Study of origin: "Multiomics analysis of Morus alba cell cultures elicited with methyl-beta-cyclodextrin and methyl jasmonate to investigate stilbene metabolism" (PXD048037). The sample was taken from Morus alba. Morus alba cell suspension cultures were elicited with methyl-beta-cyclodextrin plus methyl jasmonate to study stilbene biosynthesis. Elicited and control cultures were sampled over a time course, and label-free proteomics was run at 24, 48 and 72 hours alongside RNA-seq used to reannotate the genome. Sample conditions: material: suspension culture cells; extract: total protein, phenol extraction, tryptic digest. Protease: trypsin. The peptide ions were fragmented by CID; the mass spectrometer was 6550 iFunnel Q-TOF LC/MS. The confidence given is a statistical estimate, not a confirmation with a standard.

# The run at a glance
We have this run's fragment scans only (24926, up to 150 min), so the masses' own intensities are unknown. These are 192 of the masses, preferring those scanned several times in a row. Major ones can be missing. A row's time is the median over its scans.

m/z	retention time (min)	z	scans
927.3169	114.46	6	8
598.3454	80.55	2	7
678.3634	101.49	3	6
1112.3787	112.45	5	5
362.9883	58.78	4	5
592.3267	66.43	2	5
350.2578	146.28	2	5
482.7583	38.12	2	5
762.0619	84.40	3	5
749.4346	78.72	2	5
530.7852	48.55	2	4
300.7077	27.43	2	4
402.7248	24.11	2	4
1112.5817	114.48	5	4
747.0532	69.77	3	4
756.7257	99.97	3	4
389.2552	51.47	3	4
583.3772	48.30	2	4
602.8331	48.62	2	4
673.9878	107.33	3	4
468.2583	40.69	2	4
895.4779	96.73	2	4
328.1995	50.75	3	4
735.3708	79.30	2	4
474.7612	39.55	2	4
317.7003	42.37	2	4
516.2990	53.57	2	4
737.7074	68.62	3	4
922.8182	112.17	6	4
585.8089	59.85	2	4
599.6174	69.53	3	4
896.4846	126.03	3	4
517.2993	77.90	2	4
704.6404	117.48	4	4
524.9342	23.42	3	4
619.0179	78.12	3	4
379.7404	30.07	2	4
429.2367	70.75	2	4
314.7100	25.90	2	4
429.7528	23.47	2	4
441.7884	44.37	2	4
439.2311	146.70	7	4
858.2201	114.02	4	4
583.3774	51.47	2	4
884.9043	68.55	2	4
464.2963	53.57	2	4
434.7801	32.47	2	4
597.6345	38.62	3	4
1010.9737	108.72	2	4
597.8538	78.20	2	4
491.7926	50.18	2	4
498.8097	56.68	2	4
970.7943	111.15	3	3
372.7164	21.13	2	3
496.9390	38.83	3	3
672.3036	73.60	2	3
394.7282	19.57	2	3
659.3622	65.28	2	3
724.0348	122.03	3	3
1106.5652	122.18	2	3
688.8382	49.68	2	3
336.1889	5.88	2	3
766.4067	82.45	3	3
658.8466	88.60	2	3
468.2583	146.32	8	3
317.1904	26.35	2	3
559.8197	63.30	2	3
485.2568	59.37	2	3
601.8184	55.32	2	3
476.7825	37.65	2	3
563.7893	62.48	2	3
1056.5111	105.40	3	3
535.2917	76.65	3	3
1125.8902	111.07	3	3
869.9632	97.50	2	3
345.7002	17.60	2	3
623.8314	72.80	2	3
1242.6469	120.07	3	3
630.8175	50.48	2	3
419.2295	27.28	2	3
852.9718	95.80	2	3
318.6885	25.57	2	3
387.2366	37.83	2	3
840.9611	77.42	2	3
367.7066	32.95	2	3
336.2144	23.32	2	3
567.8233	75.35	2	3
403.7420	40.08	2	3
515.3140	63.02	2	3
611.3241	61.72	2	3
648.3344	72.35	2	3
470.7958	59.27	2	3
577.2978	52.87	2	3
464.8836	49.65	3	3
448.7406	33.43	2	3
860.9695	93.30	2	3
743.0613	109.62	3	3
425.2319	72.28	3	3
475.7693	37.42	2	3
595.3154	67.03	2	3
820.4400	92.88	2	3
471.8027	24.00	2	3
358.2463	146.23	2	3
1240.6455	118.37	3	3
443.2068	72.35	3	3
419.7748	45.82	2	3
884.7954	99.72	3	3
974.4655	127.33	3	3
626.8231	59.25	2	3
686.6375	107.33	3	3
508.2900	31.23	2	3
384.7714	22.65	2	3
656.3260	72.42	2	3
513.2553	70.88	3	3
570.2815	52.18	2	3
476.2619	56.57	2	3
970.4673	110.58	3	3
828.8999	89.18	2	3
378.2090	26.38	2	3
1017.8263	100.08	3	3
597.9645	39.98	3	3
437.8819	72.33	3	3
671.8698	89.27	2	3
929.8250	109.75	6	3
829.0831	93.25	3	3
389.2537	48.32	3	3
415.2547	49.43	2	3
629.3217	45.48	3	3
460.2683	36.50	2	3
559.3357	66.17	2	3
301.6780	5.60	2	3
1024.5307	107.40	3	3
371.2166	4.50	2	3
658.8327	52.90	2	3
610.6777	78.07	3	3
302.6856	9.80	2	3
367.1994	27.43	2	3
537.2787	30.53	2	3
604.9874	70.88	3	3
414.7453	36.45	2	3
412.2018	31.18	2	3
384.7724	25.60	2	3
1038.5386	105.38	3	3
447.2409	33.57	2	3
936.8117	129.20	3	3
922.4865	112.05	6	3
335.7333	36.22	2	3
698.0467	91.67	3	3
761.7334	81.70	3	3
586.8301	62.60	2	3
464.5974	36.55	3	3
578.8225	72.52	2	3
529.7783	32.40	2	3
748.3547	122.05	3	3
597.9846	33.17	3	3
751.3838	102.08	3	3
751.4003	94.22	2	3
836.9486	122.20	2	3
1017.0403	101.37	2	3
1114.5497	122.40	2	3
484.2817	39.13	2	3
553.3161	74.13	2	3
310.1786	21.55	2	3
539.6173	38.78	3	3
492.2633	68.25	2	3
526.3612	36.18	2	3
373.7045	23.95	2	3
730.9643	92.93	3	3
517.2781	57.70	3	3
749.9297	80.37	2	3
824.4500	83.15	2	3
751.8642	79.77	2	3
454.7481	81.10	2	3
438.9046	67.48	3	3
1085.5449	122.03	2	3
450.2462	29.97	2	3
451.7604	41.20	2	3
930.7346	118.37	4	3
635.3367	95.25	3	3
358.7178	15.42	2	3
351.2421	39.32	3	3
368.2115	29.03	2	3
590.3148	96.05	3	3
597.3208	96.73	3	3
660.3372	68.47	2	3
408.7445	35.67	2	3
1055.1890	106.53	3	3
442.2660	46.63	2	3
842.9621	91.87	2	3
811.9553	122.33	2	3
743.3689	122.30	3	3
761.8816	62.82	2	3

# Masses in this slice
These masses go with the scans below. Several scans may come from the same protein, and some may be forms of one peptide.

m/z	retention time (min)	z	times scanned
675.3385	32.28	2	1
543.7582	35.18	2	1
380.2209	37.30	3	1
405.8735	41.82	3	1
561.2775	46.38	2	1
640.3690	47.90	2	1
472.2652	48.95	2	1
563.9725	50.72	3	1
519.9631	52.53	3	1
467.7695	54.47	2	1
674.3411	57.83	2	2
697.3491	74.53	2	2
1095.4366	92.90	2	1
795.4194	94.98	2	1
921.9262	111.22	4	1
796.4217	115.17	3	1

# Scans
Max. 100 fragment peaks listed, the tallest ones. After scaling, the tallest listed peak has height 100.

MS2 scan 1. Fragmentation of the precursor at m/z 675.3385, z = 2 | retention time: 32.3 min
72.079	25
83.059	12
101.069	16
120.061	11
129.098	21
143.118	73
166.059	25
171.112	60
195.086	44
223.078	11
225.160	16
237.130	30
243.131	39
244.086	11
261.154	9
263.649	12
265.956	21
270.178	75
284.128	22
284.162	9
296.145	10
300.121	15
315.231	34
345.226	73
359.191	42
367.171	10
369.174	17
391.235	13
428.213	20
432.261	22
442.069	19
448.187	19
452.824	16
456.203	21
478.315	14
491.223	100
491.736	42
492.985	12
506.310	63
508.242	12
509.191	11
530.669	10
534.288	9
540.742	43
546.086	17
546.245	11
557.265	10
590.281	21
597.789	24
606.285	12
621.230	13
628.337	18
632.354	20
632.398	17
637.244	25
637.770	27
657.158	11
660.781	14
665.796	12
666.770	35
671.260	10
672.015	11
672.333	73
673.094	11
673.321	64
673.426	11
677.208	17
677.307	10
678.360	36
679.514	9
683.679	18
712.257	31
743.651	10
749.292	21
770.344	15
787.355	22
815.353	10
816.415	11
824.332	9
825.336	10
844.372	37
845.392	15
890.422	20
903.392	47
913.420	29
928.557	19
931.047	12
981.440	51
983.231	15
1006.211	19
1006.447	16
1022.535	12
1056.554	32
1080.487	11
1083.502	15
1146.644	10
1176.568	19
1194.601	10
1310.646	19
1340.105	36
Peak assignments: 345.226 (y3), 672.333 (y6), 787.355 (y7), 844.372 (y8), 981.440 (y9), 491.223 (y9^2), 1080.487 (y10), 590.281 (y11^2), 171.112 (b2), 270.178 (b3), 506.310 (b5), 678.360 (b7), 890.422 (b9), 557.265 (y5-H2O), 770.344 (y7-NH3), 143.118 (a2), 478.315 (a5), 72.079 (imm V)
Likeliest peptide: AVVVHGDPDDLGR
P(correct): 90%
Close rivals: n/a
Protein: superoxide dismutase (L484_010230, W9RSS6, Morus notabilis)

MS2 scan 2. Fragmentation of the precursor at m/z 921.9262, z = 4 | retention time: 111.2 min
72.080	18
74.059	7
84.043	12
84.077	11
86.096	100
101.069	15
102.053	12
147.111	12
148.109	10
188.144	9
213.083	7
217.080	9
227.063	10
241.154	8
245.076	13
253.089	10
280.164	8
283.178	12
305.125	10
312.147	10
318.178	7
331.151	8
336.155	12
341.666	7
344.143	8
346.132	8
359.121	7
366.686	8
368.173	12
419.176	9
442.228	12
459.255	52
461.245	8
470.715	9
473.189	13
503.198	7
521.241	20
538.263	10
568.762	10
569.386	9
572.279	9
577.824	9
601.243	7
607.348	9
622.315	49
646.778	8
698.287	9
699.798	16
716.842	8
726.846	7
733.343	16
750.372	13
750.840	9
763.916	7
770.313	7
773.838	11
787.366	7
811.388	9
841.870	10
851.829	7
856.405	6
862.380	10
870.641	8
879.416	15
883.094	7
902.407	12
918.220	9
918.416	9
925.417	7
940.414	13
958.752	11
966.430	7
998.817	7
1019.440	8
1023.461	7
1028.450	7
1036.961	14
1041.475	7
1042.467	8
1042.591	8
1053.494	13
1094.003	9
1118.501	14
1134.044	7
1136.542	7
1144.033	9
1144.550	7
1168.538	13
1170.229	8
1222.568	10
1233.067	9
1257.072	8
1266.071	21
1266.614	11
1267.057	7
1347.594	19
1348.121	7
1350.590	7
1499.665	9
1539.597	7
Peak assignments: 147.111 (y1), 74.059 (y1^2), 459.255 (y4), 622.315 (y5), 750.372 (y6), 879.416 (y7), 1222.568 (y10), 1350.590 (y11), 1036.961 (y17^2), 1144.033 (y19^2), 1266.071 (y21^2), 538.263 (b5), 698.287 (b6), 811.388 (b7), 940.414 (b8), 470.715 (b8^2), 1041.475 (b9), 521.241 (b9^2), 699.798 (b12^2), 1499.665 (b13), 1118.501 (b19^2), 442.228 (y4-NH3), 733.343 (y6-NH3), 366.686 (y6-H2O^2), 862.380 (y7-NH3), 716.842 (y12-NH3^2), 1028.450 (y17-NH3^2), 1257.072 (y21-H2O^2), 1023.461 (b9-H2O), 1136.542 (b10-H2O), 568.762 (b10-H2O^2), 217.080 (internal-DE-CO), 227.063 (internal-DE-H2O), 245.076 (internal-DE), 344.143 (internal-DDL), 359.121 (internal-QDD), 473.189 (internal-DDLE), 72.080 (imm V), 84.043 (imm E-H2O), 86.096 (imm L/I), 102.053 (imm E)
Likeliest peptide: TALHDC(+57.02)LETIDETLDELHEVQDDLEQYPNTK
P(correct): 99%
Close rivals: n/a
Protein: Pectinesterase (L484_017990, W9R269, Morus notabilis)

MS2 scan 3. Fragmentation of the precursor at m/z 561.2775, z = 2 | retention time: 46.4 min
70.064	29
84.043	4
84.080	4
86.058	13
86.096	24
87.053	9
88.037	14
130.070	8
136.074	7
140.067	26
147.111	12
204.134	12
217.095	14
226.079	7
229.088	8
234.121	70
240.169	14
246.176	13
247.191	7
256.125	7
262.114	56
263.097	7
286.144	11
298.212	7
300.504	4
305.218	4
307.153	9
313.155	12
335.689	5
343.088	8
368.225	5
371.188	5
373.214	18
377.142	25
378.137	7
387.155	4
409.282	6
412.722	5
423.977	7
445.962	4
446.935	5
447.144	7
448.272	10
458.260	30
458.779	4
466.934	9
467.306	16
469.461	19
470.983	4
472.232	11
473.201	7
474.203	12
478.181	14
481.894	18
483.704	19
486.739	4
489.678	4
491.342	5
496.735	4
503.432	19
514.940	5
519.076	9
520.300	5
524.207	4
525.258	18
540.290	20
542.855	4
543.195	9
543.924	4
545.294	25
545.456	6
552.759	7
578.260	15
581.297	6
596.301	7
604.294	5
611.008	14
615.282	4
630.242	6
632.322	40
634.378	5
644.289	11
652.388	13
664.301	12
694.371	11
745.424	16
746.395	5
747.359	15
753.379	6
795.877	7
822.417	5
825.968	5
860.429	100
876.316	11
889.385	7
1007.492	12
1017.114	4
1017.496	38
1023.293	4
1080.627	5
Peak assignments: 147.111 (y1), 246.176 (y2), 458.260 (y4), 545.294 (y5), 632.322 (y6), 373.214 (y7^2), 860.429 (y8), 1007.492 (y9), 262.114 (b2), 377.142 (b3), 664.301 (b6), 615.282 (y6-NH3), 473.201 (b4-NH3), 234.121 (a2), 552.759 (p-NH3^2), 70.064 (imm P), 84.080 (imm K-NH3), 86.096 (imm L/I), 88.037 (imm D)
Likeliest peptide: NFDLSSPDVK
P(correct): 99%
Close rivals: n/a
Protein: Protein TIC 40, chloroplastic (L484_009630, W9R4M4, Morus notabilis)

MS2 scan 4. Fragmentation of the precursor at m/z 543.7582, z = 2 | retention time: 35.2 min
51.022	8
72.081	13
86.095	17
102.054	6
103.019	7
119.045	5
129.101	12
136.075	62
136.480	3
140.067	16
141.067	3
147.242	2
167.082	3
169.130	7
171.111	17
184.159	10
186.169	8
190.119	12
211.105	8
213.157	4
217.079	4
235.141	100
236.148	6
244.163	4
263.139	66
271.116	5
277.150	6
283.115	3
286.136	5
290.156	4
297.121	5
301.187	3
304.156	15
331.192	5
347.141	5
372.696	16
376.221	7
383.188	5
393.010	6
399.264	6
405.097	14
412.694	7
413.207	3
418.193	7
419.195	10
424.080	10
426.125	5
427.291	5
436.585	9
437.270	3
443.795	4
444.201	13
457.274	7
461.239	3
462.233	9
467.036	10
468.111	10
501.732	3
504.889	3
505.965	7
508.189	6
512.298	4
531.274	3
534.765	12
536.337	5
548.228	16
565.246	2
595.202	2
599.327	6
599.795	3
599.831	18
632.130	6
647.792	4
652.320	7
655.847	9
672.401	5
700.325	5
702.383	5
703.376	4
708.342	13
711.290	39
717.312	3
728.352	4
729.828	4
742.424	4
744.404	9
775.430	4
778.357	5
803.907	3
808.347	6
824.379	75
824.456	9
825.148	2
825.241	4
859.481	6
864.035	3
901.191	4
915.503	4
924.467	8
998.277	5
Peak assignments: 304.156 (y2), 419.195 (y3), 548.228 (y4), 711.290 (y5), 824.379 (y6), 412.694 (y6^2), 462.233 (y7^2), 263.139 (b2), 376.221 (b3), 347.141 (y5-H2O^2), 235.141 (a2), 213.157 (internal-VL), 72.081 (imm V), 86.095 (imm L/I), 102.054 (imm E), 136.075 (imm Y)
Likeliest peptide: YVLYEDER
P(correct): 99%
Close rivals: n/a
Protein: Uncharacterized protein (L484_001701, W9R7K2, Morus notabilis)

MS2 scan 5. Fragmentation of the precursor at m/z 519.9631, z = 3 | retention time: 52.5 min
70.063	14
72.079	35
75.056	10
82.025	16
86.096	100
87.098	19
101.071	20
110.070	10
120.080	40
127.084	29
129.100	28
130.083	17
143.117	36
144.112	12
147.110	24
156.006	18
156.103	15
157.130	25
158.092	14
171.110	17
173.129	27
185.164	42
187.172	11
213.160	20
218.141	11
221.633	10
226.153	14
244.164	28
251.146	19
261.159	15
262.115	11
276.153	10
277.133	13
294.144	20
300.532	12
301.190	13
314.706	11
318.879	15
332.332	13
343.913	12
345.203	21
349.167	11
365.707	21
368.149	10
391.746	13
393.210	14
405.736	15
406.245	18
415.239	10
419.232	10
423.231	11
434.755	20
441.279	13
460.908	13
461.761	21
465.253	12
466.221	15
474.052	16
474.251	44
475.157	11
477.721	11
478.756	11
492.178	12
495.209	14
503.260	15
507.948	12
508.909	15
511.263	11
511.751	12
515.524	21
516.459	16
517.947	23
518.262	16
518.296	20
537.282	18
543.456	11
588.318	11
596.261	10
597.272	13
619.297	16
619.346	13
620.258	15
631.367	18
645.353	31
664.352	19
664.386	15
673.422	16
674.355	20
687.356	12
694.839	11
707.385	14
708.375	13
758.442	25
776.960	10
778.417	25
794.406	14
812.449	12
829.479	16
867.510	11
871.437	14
Peak assignments: 147.110 (y1), 244.164 (y2), 474.251 (y4), 645.353 (y5), 758.442 (y6), 829.479 (y7), 415.239 (y7^2), 213.160 (b2), 129.100 (y1-H2O), 130.083 (y1-NH3), 226.153 (y2-H2O), 812.449 (y7-NH3), 406.245 (y7-H2O^2), 664.352 (y13-H2O^2), 185.164 (a2), 70.063 (imm P), 72.079 (imm V), 86.096 (imm L/I), 87.098 (imm L/I M+1)
Likeliest peptide: IVSSTGALALK(+43.01)ETPK
P(correct): 40%
Close rivals: n/a
Protein: Dihydrolipoyl dehydrogenase (L484_026150, W9R882, Morus notabilis), if the peptide is right

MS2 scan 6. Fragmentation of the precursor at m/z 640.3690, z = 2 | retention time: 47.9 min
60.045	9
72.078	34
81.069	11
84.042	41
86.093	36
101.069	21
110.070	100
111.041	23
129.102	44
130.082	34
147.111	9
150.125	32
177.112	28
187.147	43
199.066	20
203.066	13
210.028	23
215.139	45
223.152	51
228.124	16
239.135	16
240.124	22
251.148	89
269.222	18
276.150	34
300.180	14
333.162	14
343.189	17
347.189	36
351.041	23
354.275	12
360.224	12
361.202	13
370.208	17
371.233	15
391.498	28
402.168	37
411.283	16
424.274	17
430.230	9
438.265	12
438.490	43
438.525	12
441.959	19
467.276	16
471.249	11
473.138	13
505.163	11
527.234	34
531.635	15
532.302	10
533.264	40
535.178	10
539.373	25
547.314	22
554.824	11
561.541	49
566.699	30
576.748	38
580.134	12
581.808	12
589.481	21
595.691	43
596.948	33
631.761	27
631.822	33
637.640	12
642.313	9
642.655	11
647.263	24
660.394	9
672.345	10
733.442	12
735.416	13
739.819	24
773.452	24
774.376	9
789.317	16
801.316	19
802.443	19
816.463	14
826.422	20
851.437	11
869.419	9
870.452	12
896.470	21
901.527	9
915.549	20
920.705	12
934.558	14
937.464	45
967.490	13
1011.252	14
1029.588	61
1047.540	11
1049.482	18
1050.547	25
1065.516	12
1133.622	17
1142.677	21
Peak assignments: 147.111 (y1), 276.150 (y2), 347.189 (y3), 547.314 (y5), 660.394 (y6), 901.527 (y8), 1029.588 (y9), 1142.677 (y10), 251.148 (b2), 733.442 (b6), 467.276 (b8^2), 1133.622 (b10), 129.102 (y1-H2O), 361.202 (b3-H2O), 816.463 (b7-H2O), 915.549 (b8-H2O), 223.152 (a2), 370.208 (internal-IQQ), 72.078 (imm V), 86.093 (imm L/I), 101.069 (imm Q), 110.070 (imm H)
Likeliest peptide: HIQQLLTVAEK
P(correct): 99%
Close rivals: n/a
Protein: protein disulfide-isomerase (L484_009835, W9SCL0, Morus notabilis)

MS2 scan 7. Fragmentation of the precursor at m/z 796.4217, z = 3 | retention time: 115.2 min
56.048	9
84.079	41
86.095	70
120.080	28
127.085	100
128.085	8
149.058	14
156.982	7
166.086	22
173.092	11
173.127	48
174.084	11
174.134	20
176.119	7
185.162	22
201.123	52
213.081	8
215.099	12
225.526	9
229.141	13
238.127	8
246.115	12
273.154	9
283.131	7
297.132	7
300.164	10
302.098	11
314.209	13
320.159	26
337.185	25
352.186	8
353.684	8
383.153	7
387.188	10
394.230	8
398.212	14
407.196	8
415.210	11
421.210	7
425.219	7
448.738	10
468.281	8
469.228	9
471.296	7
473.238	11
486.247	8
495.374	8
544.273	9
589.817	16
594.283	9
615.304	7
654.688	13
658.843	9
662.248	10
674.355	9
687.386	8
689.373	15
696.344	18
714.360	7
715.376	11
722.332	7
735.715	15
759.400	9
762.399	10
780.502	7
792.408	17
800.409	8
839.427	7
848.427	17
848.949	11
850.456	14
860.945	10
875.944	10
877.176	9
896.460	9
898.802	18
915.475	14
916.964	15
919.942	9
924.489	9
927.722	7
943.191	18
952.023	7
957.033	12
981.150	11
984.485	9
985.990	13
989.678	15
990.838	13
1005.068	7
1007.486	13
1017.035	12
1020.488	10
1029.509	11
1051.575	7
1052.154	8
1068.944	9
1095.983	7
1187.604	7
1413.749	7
Peak assignments: none made
Likeliest peptide: no reliable match

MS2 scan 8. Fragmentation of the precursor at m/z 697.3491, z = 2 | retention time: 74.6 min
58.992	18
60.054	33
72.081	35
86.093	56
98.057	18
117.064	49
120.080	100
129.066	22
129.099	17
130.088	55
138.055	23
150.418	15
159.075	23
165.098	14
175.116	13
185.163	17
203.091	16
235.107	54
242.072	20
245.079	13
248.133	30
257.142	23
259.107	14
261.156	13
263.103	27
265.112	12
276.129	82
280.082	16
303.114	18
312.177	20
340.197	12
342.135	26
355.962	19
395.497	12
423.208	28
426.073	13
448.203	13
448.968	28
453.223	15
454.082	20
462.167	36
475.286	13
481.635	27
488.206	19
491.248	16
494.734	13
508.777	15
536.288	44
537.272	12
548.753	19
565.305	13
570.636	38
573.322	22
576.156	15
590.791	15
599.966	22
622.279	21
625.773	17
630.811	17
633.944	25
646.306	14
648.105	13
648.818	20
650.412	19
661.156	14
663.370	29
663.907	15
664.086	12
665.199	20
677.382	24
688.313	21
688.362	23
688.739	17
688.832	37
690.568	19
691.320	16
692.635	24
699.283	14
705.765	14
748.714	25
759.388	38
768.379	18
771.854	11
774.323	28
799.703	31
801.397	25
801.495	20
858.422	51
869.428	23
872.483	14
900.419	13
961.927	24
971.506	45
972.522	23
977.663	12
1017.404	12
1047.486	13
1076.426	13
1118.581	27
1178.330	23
Peak assignments: 688.313 (y6), 801.397 (y7), 858.422 (y8), 971.506 (y9), 1118.581 (y10), 276.129 (b2), 423.208 (b3), 536.288 (b4), 130.088 (y1-NH3), 259.107 (b2-NH3), 688.832 (p-NH3^2), 120.080 (imm F)
Likeliest peptide: FQFLGIAPEDEK
P(correct): 90%
Close rivals: n/a
Protein: Glucosidase 2 subunit beta (L484_005066, W9RVQ3, Morus notabilis)

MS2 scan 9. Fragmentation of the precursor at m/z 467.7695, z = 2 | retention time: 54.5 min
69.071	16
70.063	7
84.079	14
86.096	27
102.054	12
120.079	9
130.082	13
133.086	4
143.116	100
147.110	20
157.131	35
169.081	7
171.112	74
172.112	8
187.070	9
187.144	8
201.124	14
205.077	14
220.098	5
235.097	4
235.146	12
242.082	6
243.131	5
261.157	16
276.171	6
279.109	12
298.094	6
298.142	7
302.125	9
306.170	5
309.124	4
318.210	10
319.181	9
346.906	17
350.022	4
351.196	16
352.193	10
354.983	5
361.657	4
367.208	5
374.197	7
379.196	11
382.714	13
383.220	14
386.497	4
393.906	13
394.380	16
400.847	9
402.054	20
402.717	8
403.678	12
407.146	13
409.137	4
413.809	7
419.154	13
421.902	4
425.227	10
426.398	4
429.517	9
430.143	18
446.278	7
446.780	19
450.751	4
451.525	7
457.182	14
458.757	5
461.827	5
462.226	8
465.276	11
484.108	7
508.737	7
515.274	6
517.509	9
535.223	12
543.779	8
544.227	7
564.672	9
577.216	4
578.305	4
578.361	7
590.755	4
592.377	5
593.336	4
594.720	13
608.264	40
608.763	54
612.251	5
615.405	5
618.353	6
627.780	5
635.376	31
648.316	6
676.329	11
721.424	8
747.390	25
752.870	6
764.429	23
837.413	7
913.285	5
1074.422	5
Peak assignments: 147.110 (y1), 318.210 (y2), 465.276 (y3), 578.361 (y4), 635.376 (y5), 764.429 (y6), 382.714 (y6^2), 171.112 (b2), 618.353 (y5-NH3), 747.390 (y6-NH3), 374.197 (y6-NH3^2), 143.116 (a2), 458.757 (p-H2O^2), 84.079 (imm K-NH3), 86.096 (imm L/I), 102.054 (imm E), 120.079 (imm F)
Likeliest peptide: GIEGLFK(+43.01)K
P(correct): 90%
Close rivals: n/a
Protein: Dihydrolipoyl dehydrogenase (L484_026150, W9R882, Morus notabilis)

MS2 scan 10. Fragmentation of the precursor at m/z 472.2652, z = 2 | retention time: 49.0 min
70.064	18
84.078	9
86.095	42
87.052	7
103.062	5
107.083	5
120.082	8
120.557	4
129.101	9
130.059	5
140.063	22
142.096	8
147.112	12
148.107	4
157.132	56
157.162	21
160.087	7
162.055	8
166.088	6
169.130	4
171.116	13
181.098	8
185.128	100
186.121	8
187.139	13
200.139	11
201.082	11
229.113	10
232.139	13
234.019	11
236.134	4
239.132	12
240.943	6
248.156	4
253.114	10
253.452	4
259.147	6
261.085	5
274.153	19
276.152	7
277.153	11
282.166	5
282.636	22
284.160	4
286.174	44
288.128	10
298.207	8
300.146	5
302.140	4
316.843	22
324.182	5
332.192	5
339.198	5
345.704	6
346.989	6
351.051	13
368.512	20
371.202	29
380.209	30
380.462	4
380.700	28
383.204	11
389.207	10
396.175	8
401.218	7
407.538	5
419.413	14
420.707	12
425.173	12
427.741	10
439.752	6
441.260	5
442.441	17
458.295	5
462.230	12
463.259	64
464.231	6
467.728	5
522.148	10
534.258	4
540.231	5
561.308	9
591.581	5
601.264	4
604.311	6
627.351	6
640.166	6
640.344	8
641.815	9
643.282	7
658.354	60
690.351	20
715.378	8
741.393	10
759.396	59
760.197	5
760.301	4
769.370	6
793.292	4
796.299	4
Peak assignments: 147.112 (y1), 276.152 (y2), 462.230 (y3), 561.308 (y4), 658.354 (y5), 759.396 (y6), 380.209 (y6^2), 185.128 (b2), 286.174 (b3), 129.101 (y1-H2O), 640.344 (y5-H2O), 741.393 (y6-H2O), 371.202 (y6-H2O^2), 427.741 (y7-H2O^2), 157.132 (a2), 463.259 (p-H2O^2), 383.204 (internal-PVW), 70.064 (imm P), 86.095 (imm L/I)
Likeliest peptide: ALTPVWEK
P(correct): 99%
Close rivals: n/a
Protein: protein disulfide-isomerase (L484_009835, W9SCL0, Morus notabilis)

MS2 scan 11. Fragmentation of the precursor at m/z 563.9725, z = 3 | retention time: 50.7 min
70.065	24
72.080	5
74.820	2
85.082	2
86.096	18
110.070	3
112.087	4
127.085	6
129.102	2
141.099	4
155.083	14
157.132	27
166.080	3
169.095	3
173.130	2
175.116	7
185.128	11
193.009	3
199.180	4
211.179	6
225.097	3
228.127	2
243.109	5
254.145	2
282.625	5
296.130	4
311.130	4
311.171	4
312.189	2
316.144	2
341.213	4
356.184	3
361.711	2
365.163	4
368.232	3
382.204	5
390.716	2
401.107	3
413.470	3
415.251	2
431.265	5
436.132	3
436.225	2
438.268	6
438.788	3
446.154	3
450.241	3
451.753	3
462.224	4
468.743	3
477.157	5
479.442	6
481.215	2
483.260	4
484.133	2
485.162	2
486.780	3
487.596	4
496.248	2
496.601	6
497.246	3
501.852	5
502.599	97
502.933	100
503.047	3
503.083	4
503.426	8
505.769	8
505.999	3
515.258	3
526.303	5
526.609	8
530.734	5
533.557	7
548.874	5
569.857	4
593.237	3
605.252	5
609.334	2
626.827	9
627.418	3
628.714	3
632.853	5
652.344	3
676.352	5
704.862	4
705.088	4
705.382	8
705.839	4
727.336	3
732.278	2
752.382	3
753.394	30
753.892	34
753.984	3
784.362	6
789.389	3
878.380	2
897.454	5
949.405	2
Peak assignments: 175.116 (y1), 462.224 (y4), 727.336 (y6), 784.362 (y7), 897.454 (y8), 505.769 (y9^2), 626.827 (y12^2), 676.352 (y13^2), 704.862 (y14^2), 753.394 (y15^2), 502.599 (y15^3), 185.128 (b2), 438.268 (b5), 497.246 (y9-NH3^2), 157.132 (a2), 243.109 (internal-GAN), 311.171 (internal-PGVG), 341.213 (internal-NLL), 382.204 (internal-PGVGA), 436.225 (internal-LGQH), 496.248 (internal-PGVGAN), 70.065 (imm P), 72.080 (imm V), 86.096 (imm L/I), 110.070 (imm H), 112.087 (imm R-NH3), 502.933 (y15^3 M+1), 753.892 (y15^2 M+1)
Likeliest peptide: IAPGVGANLLGQHSAER
P(correct): 99%
Close rivals: n/a
Protein: Splicing factor 3B subunit 4 (L484_014619, W9R928, Morus notabilis)

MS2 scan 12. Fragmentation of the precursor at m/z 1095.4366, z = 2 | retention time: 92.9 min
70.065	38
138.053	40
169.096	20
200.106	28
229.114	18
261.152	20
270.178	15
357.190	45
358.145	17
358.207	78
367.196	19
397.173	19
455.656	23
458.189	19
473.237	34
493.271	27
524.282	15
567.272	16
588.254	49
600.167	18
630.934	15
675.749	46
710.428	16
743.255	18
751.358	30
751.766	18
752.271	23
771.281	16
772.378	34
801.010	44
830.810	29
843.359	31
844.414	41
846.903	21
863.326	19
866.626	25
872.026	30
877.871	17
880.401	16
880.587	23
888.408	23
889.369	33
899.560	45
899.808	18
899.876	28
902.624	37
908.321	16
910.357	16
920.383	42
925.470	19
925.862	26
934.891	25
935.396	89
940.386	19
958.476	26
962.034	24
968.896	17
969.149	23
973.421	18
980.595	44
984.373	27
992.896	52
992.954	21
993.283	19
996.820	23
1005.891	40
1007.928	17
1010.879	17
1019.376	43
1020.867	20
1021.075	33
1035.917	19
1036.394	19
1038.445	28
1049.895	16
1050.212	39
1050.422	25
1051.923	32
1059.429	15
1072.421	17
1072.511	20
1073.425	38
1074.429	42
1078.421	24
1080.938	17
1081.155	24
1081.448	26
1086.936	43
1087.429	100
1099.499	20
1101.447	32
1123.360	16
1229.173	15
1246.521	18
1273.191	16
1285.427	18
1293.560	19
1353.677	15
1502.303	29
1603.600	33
Peak assignments: none made
Likeliest peptide: unidentified

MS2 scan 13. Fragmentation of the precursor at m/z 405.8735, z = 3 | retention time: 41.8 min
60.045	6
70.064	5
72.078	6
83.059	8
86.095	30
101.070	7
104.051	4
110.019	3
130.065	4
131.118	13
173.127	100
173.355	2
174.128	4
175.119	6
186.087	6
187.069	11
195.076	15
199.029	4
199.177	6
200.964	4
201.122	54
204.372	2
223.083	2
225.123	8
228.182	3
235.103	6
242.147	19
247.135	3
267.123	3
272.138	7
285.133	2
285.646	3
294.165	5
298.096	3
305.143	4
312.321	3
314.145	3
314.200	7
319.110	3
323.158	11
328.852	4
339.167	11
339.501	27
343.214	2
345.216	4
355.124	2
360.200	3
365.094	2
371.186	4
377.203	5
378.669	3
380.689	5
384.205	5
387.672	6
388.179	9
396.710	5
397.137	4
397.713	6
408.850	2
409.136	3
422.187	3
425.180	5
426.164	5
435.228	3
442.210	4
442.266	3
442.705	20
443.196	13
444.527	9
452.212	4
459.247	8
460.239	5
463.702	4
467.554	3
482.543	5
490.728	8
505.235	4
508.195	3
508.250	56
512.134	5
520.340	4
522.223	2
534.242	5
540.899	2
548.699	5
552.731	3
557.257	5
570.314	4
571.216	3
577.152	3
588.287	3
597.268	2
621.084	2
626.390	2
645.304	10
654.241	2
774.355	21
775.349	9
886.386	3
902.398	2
Peak assignments: 175.119 (y1), 459.247 (y3), 588.287 (y4), 645.304 (y5), 323.158 (y5^2), 774.355 (y6), 902.398 (y7), 508.250 (y8^2), 339.167 (y8^3), 201.122 (b2), 442.266 (b4), 294.165 (y2-H2O), 285.646 (y4-H2O^2), 378.669 (y6-H2O^2), 442.705 (y7-H2O^2), 443.196 (y7-NH3^2), 60.045 (a1), 173.127 (a2), 242.147 (internal-LQ), 285.133 (internal-FH), 86.095 (imm L/I), 101.070 (imm Q)
Likeliest peptide: SLLQEGEFHR
P(correct): 99%
Close rivals: n/a
Protein: ferroxidase (L484_022224, W9R035, Morus notabilis)

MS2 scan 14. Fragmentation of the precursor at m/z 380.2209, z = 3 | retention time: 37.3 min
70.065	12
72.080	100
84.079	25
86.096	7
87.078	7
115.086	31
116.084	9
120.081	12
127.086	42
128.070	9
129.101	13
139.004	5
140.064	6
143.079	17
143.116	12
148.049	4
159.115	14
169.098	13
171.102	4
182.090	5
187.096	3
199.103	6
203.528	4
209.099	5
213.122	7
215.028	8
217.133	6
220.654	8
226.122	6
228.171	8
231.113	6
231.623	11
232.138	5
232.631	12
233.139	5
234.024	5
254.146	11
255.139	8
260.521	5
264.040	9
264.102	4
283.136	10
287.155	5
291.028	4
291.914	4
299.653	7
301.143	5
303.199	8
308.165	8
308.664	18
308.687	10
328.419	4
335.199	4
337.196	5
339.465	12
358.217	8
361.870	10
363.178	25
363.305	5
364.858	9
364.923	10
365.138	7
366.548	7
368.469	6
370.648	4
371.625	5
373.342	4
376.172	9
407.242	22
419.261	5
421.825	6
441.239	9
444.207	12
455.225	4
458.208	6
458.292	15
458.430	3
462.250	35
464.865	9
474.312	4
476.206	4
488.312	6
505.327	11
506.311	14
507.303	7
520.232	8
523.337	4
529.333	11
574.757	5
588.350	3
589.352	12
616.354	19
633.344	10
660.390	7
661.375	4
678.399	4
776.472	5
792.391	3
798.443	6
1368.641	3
Peak assignments: 232.138 (y2), 363.178 (y3), 182.090 (y3^2), 462.250 (y4), 231.623 (y4^2), 633.344 (y5), 209.099 (b2), 308.165 (b3), 407.242 (b4), 506.311 (b5), 776.472 (b7), 308.664 (y5-NH3^2), 660.390 (b6-NH3), 72.080 (imm V)
Likeliest peptide: HAVVVK(+43.01)VMGR
P(correct): 90%
Close rivals: n/a
Protein: Nicotinamide mononucleotide adenylyltransferase 1 (L484_004025, W9RZ99, Morus notabilis)

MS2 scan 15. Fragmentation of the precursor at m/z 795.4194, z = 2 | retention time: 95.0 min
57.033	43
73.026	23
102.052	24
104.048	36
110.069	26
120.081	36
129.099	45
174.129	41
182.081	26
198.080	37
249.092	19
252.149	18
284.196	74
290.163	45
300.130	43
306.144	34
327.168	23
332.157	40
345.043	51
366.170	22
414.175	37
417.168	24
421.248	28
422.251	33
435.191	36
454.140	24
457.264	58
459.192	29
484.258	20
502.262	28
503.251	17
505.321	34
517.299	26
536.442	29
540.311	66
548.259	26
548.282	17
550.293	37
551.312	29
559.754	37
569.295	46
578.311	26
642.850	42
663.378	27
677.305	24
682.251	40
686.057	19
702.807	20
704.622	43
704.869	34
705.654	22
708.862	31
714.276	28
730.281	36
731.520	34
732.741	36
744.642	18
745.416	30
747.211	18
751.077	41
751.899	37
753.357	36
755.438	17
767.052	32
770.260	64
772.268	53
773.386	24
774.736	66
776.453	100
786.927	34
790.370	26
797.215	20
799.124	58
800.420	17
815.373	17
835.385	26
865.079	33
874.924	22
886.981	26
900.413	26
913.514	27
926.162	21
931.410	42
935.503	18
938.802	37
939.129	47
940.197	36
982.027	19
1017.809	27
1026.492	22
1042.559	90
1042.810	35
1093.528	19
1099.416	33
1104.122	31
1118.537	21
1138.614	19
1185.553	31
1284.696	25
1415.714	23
Peak assignments: 421.248 (y3), 550.293 (y4), 663.378 (y5), 776.453 (y6), 913.514 (y7), 457.264 (y7^2), 1042.559 (y8), 1284.696 (y10), 642.850 (y10^2), 751.899 (y12^2), 306.144 (b3), 435.191 (b4), 548.259 (b5), 677.305 (b6), 1415.714 (b12), 1138.614 (y9-NH3), 417.168 (b4-H2O), 110.069 (imm H), 120.081 (imm F)
Likeliest peptide: SAFELEHIIEFVR
P(correct): 99%
Close rivals: n/a
Protein: protein disulfide-isomerase (L484_009835, W9SCL0, Morus notabilis)

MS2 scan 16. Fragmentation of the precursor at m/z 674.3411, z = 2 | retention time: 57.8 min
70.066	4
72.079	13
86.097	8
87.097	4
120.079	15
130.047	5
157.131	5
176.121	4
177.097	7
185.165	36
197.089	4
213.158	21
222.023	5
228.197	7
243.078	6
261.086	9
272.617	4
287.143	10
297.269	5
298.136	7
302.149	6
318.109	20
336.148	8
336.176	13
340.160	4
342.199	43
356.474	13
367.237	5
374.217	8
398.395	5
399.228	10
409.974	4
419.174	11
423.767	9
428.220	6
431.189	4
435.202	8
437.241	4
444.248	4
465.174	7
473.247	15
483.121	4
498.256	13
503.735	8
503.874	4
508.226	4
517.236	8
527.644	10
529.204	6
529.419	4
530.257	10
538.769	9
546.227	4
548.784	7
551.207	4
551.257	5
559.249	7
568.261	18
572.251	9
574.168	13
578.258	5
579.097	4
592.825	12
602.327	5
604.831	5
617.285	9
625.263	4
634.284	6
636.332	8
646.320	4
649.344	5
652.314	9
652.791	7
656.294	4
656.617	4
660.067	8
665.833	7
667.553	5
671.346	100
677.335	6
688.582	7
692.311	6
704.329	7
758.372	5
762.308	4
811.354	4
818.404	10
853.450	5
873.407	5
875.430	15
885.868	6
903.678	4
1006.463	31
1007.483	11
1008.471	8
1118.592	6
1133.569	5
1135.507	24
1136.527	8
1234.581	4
Peak assignments: 374.217 (y3), 671.346 (y6), 336.176 (y6^2), 818.404 (y7), 875.430 (y8), 1006.463 (y9), 503.735 (y9^2), 1135.507 (y10), 568.261 (y10^2), 1234.581 (y11), 213.158 (b2), 342.199 (b3), 473.247 (b4), 530.257 (b5), 677.335 (b6), 428.220 (y4-NH3), 559.249 (y10-H2O^2), 185.165 (a2), 665.833 (p-NH3^2), 243.078 (internal-EM-H2O), 261.086 (internal-EM), 298.136 (internal-PEA), 302.149 (internal-GFP), 318.109 (internal-EMG), 431.189 (internal-GFPE), 465.174 (internal-EMGF), 70.066 (imm P), 72.079 (imm V), 86.097 (imm L/I), 120.079 (imm F)
Likeliest peptide: LVEMGFPEAQAR
P(correct): 99%
Close rivals: n/a
Protein: E2 ubiquitin-conjugating enzyme (L484_008835, W9RHB5, Morus notabilis)

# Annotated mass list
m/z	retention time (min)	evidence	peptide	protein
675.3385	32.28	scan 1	AVVVHGDPDDLGR	superoxide dismutase (W9RSS6)
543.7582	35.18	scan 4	YVLYEDER	Uncharacterized protein (W9R7K2)
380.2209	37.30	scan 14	HAVVVK(+43.01)VMGR	Nicotinamide mononucleotide adenylyltransferase 1 (W9RZ99)
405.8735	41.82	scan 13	SLLQEGEFHR	ferroxidase (W9R035)
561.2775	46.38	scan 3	NFDLSSPDVK	Protein TIC 40, chloroplastic (W9R4M4)
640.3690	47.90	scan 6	HIQQLLTVAEK	protein disulfide-isomerase (W9SCL0)
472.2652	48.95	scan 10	ALTPVWEK	protein disulfide-isomerase (W9SCL0)
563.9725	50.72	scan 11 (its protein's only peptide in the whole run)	IAPGVGANLLGQHSAER	Splicing factor 3B subunit 4 (W9R928) (rests on one peptide)
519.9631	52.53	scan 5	IVSSTGALALK(+43.01)ETPK (only a guess)	Dihydrolipoyl dehydrogenase (W9R882), if the peptide is right
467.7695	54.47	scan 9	GIEGLFK(+43.01)K	Dihydrolipoyl dehydrogenase (W9R882)
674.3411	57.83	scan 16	LVEMGFPEAQAR	E2 ubiquitin-conjugating enzyme (W9RHB5)
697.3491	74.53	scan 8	FQFLGIAPEDEK	Glucosidase 2 subunit beta (W9RVQ3)
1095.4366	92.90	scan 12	unknown	-
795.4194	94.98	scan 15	SAFELEHIIEFVR	protein disulfide-isomerase (W9SCL0)
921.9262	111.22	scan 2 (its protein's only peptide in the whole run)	TALHDC(+57.02)LETIDETLDELHEVQDDLEQYPNTK	Pectinesterase (W9R269) (rests on one peptide)
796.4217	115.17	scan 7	unknown	-

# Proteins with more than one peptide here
- Scans 6, 10 and 15: 3 peptides of protein disulfide-isomerase (L484_009835, W9SCL0, Morus notabilis). These scans cover residues 67-74, 313-323 and 374-386 of its 439 residues.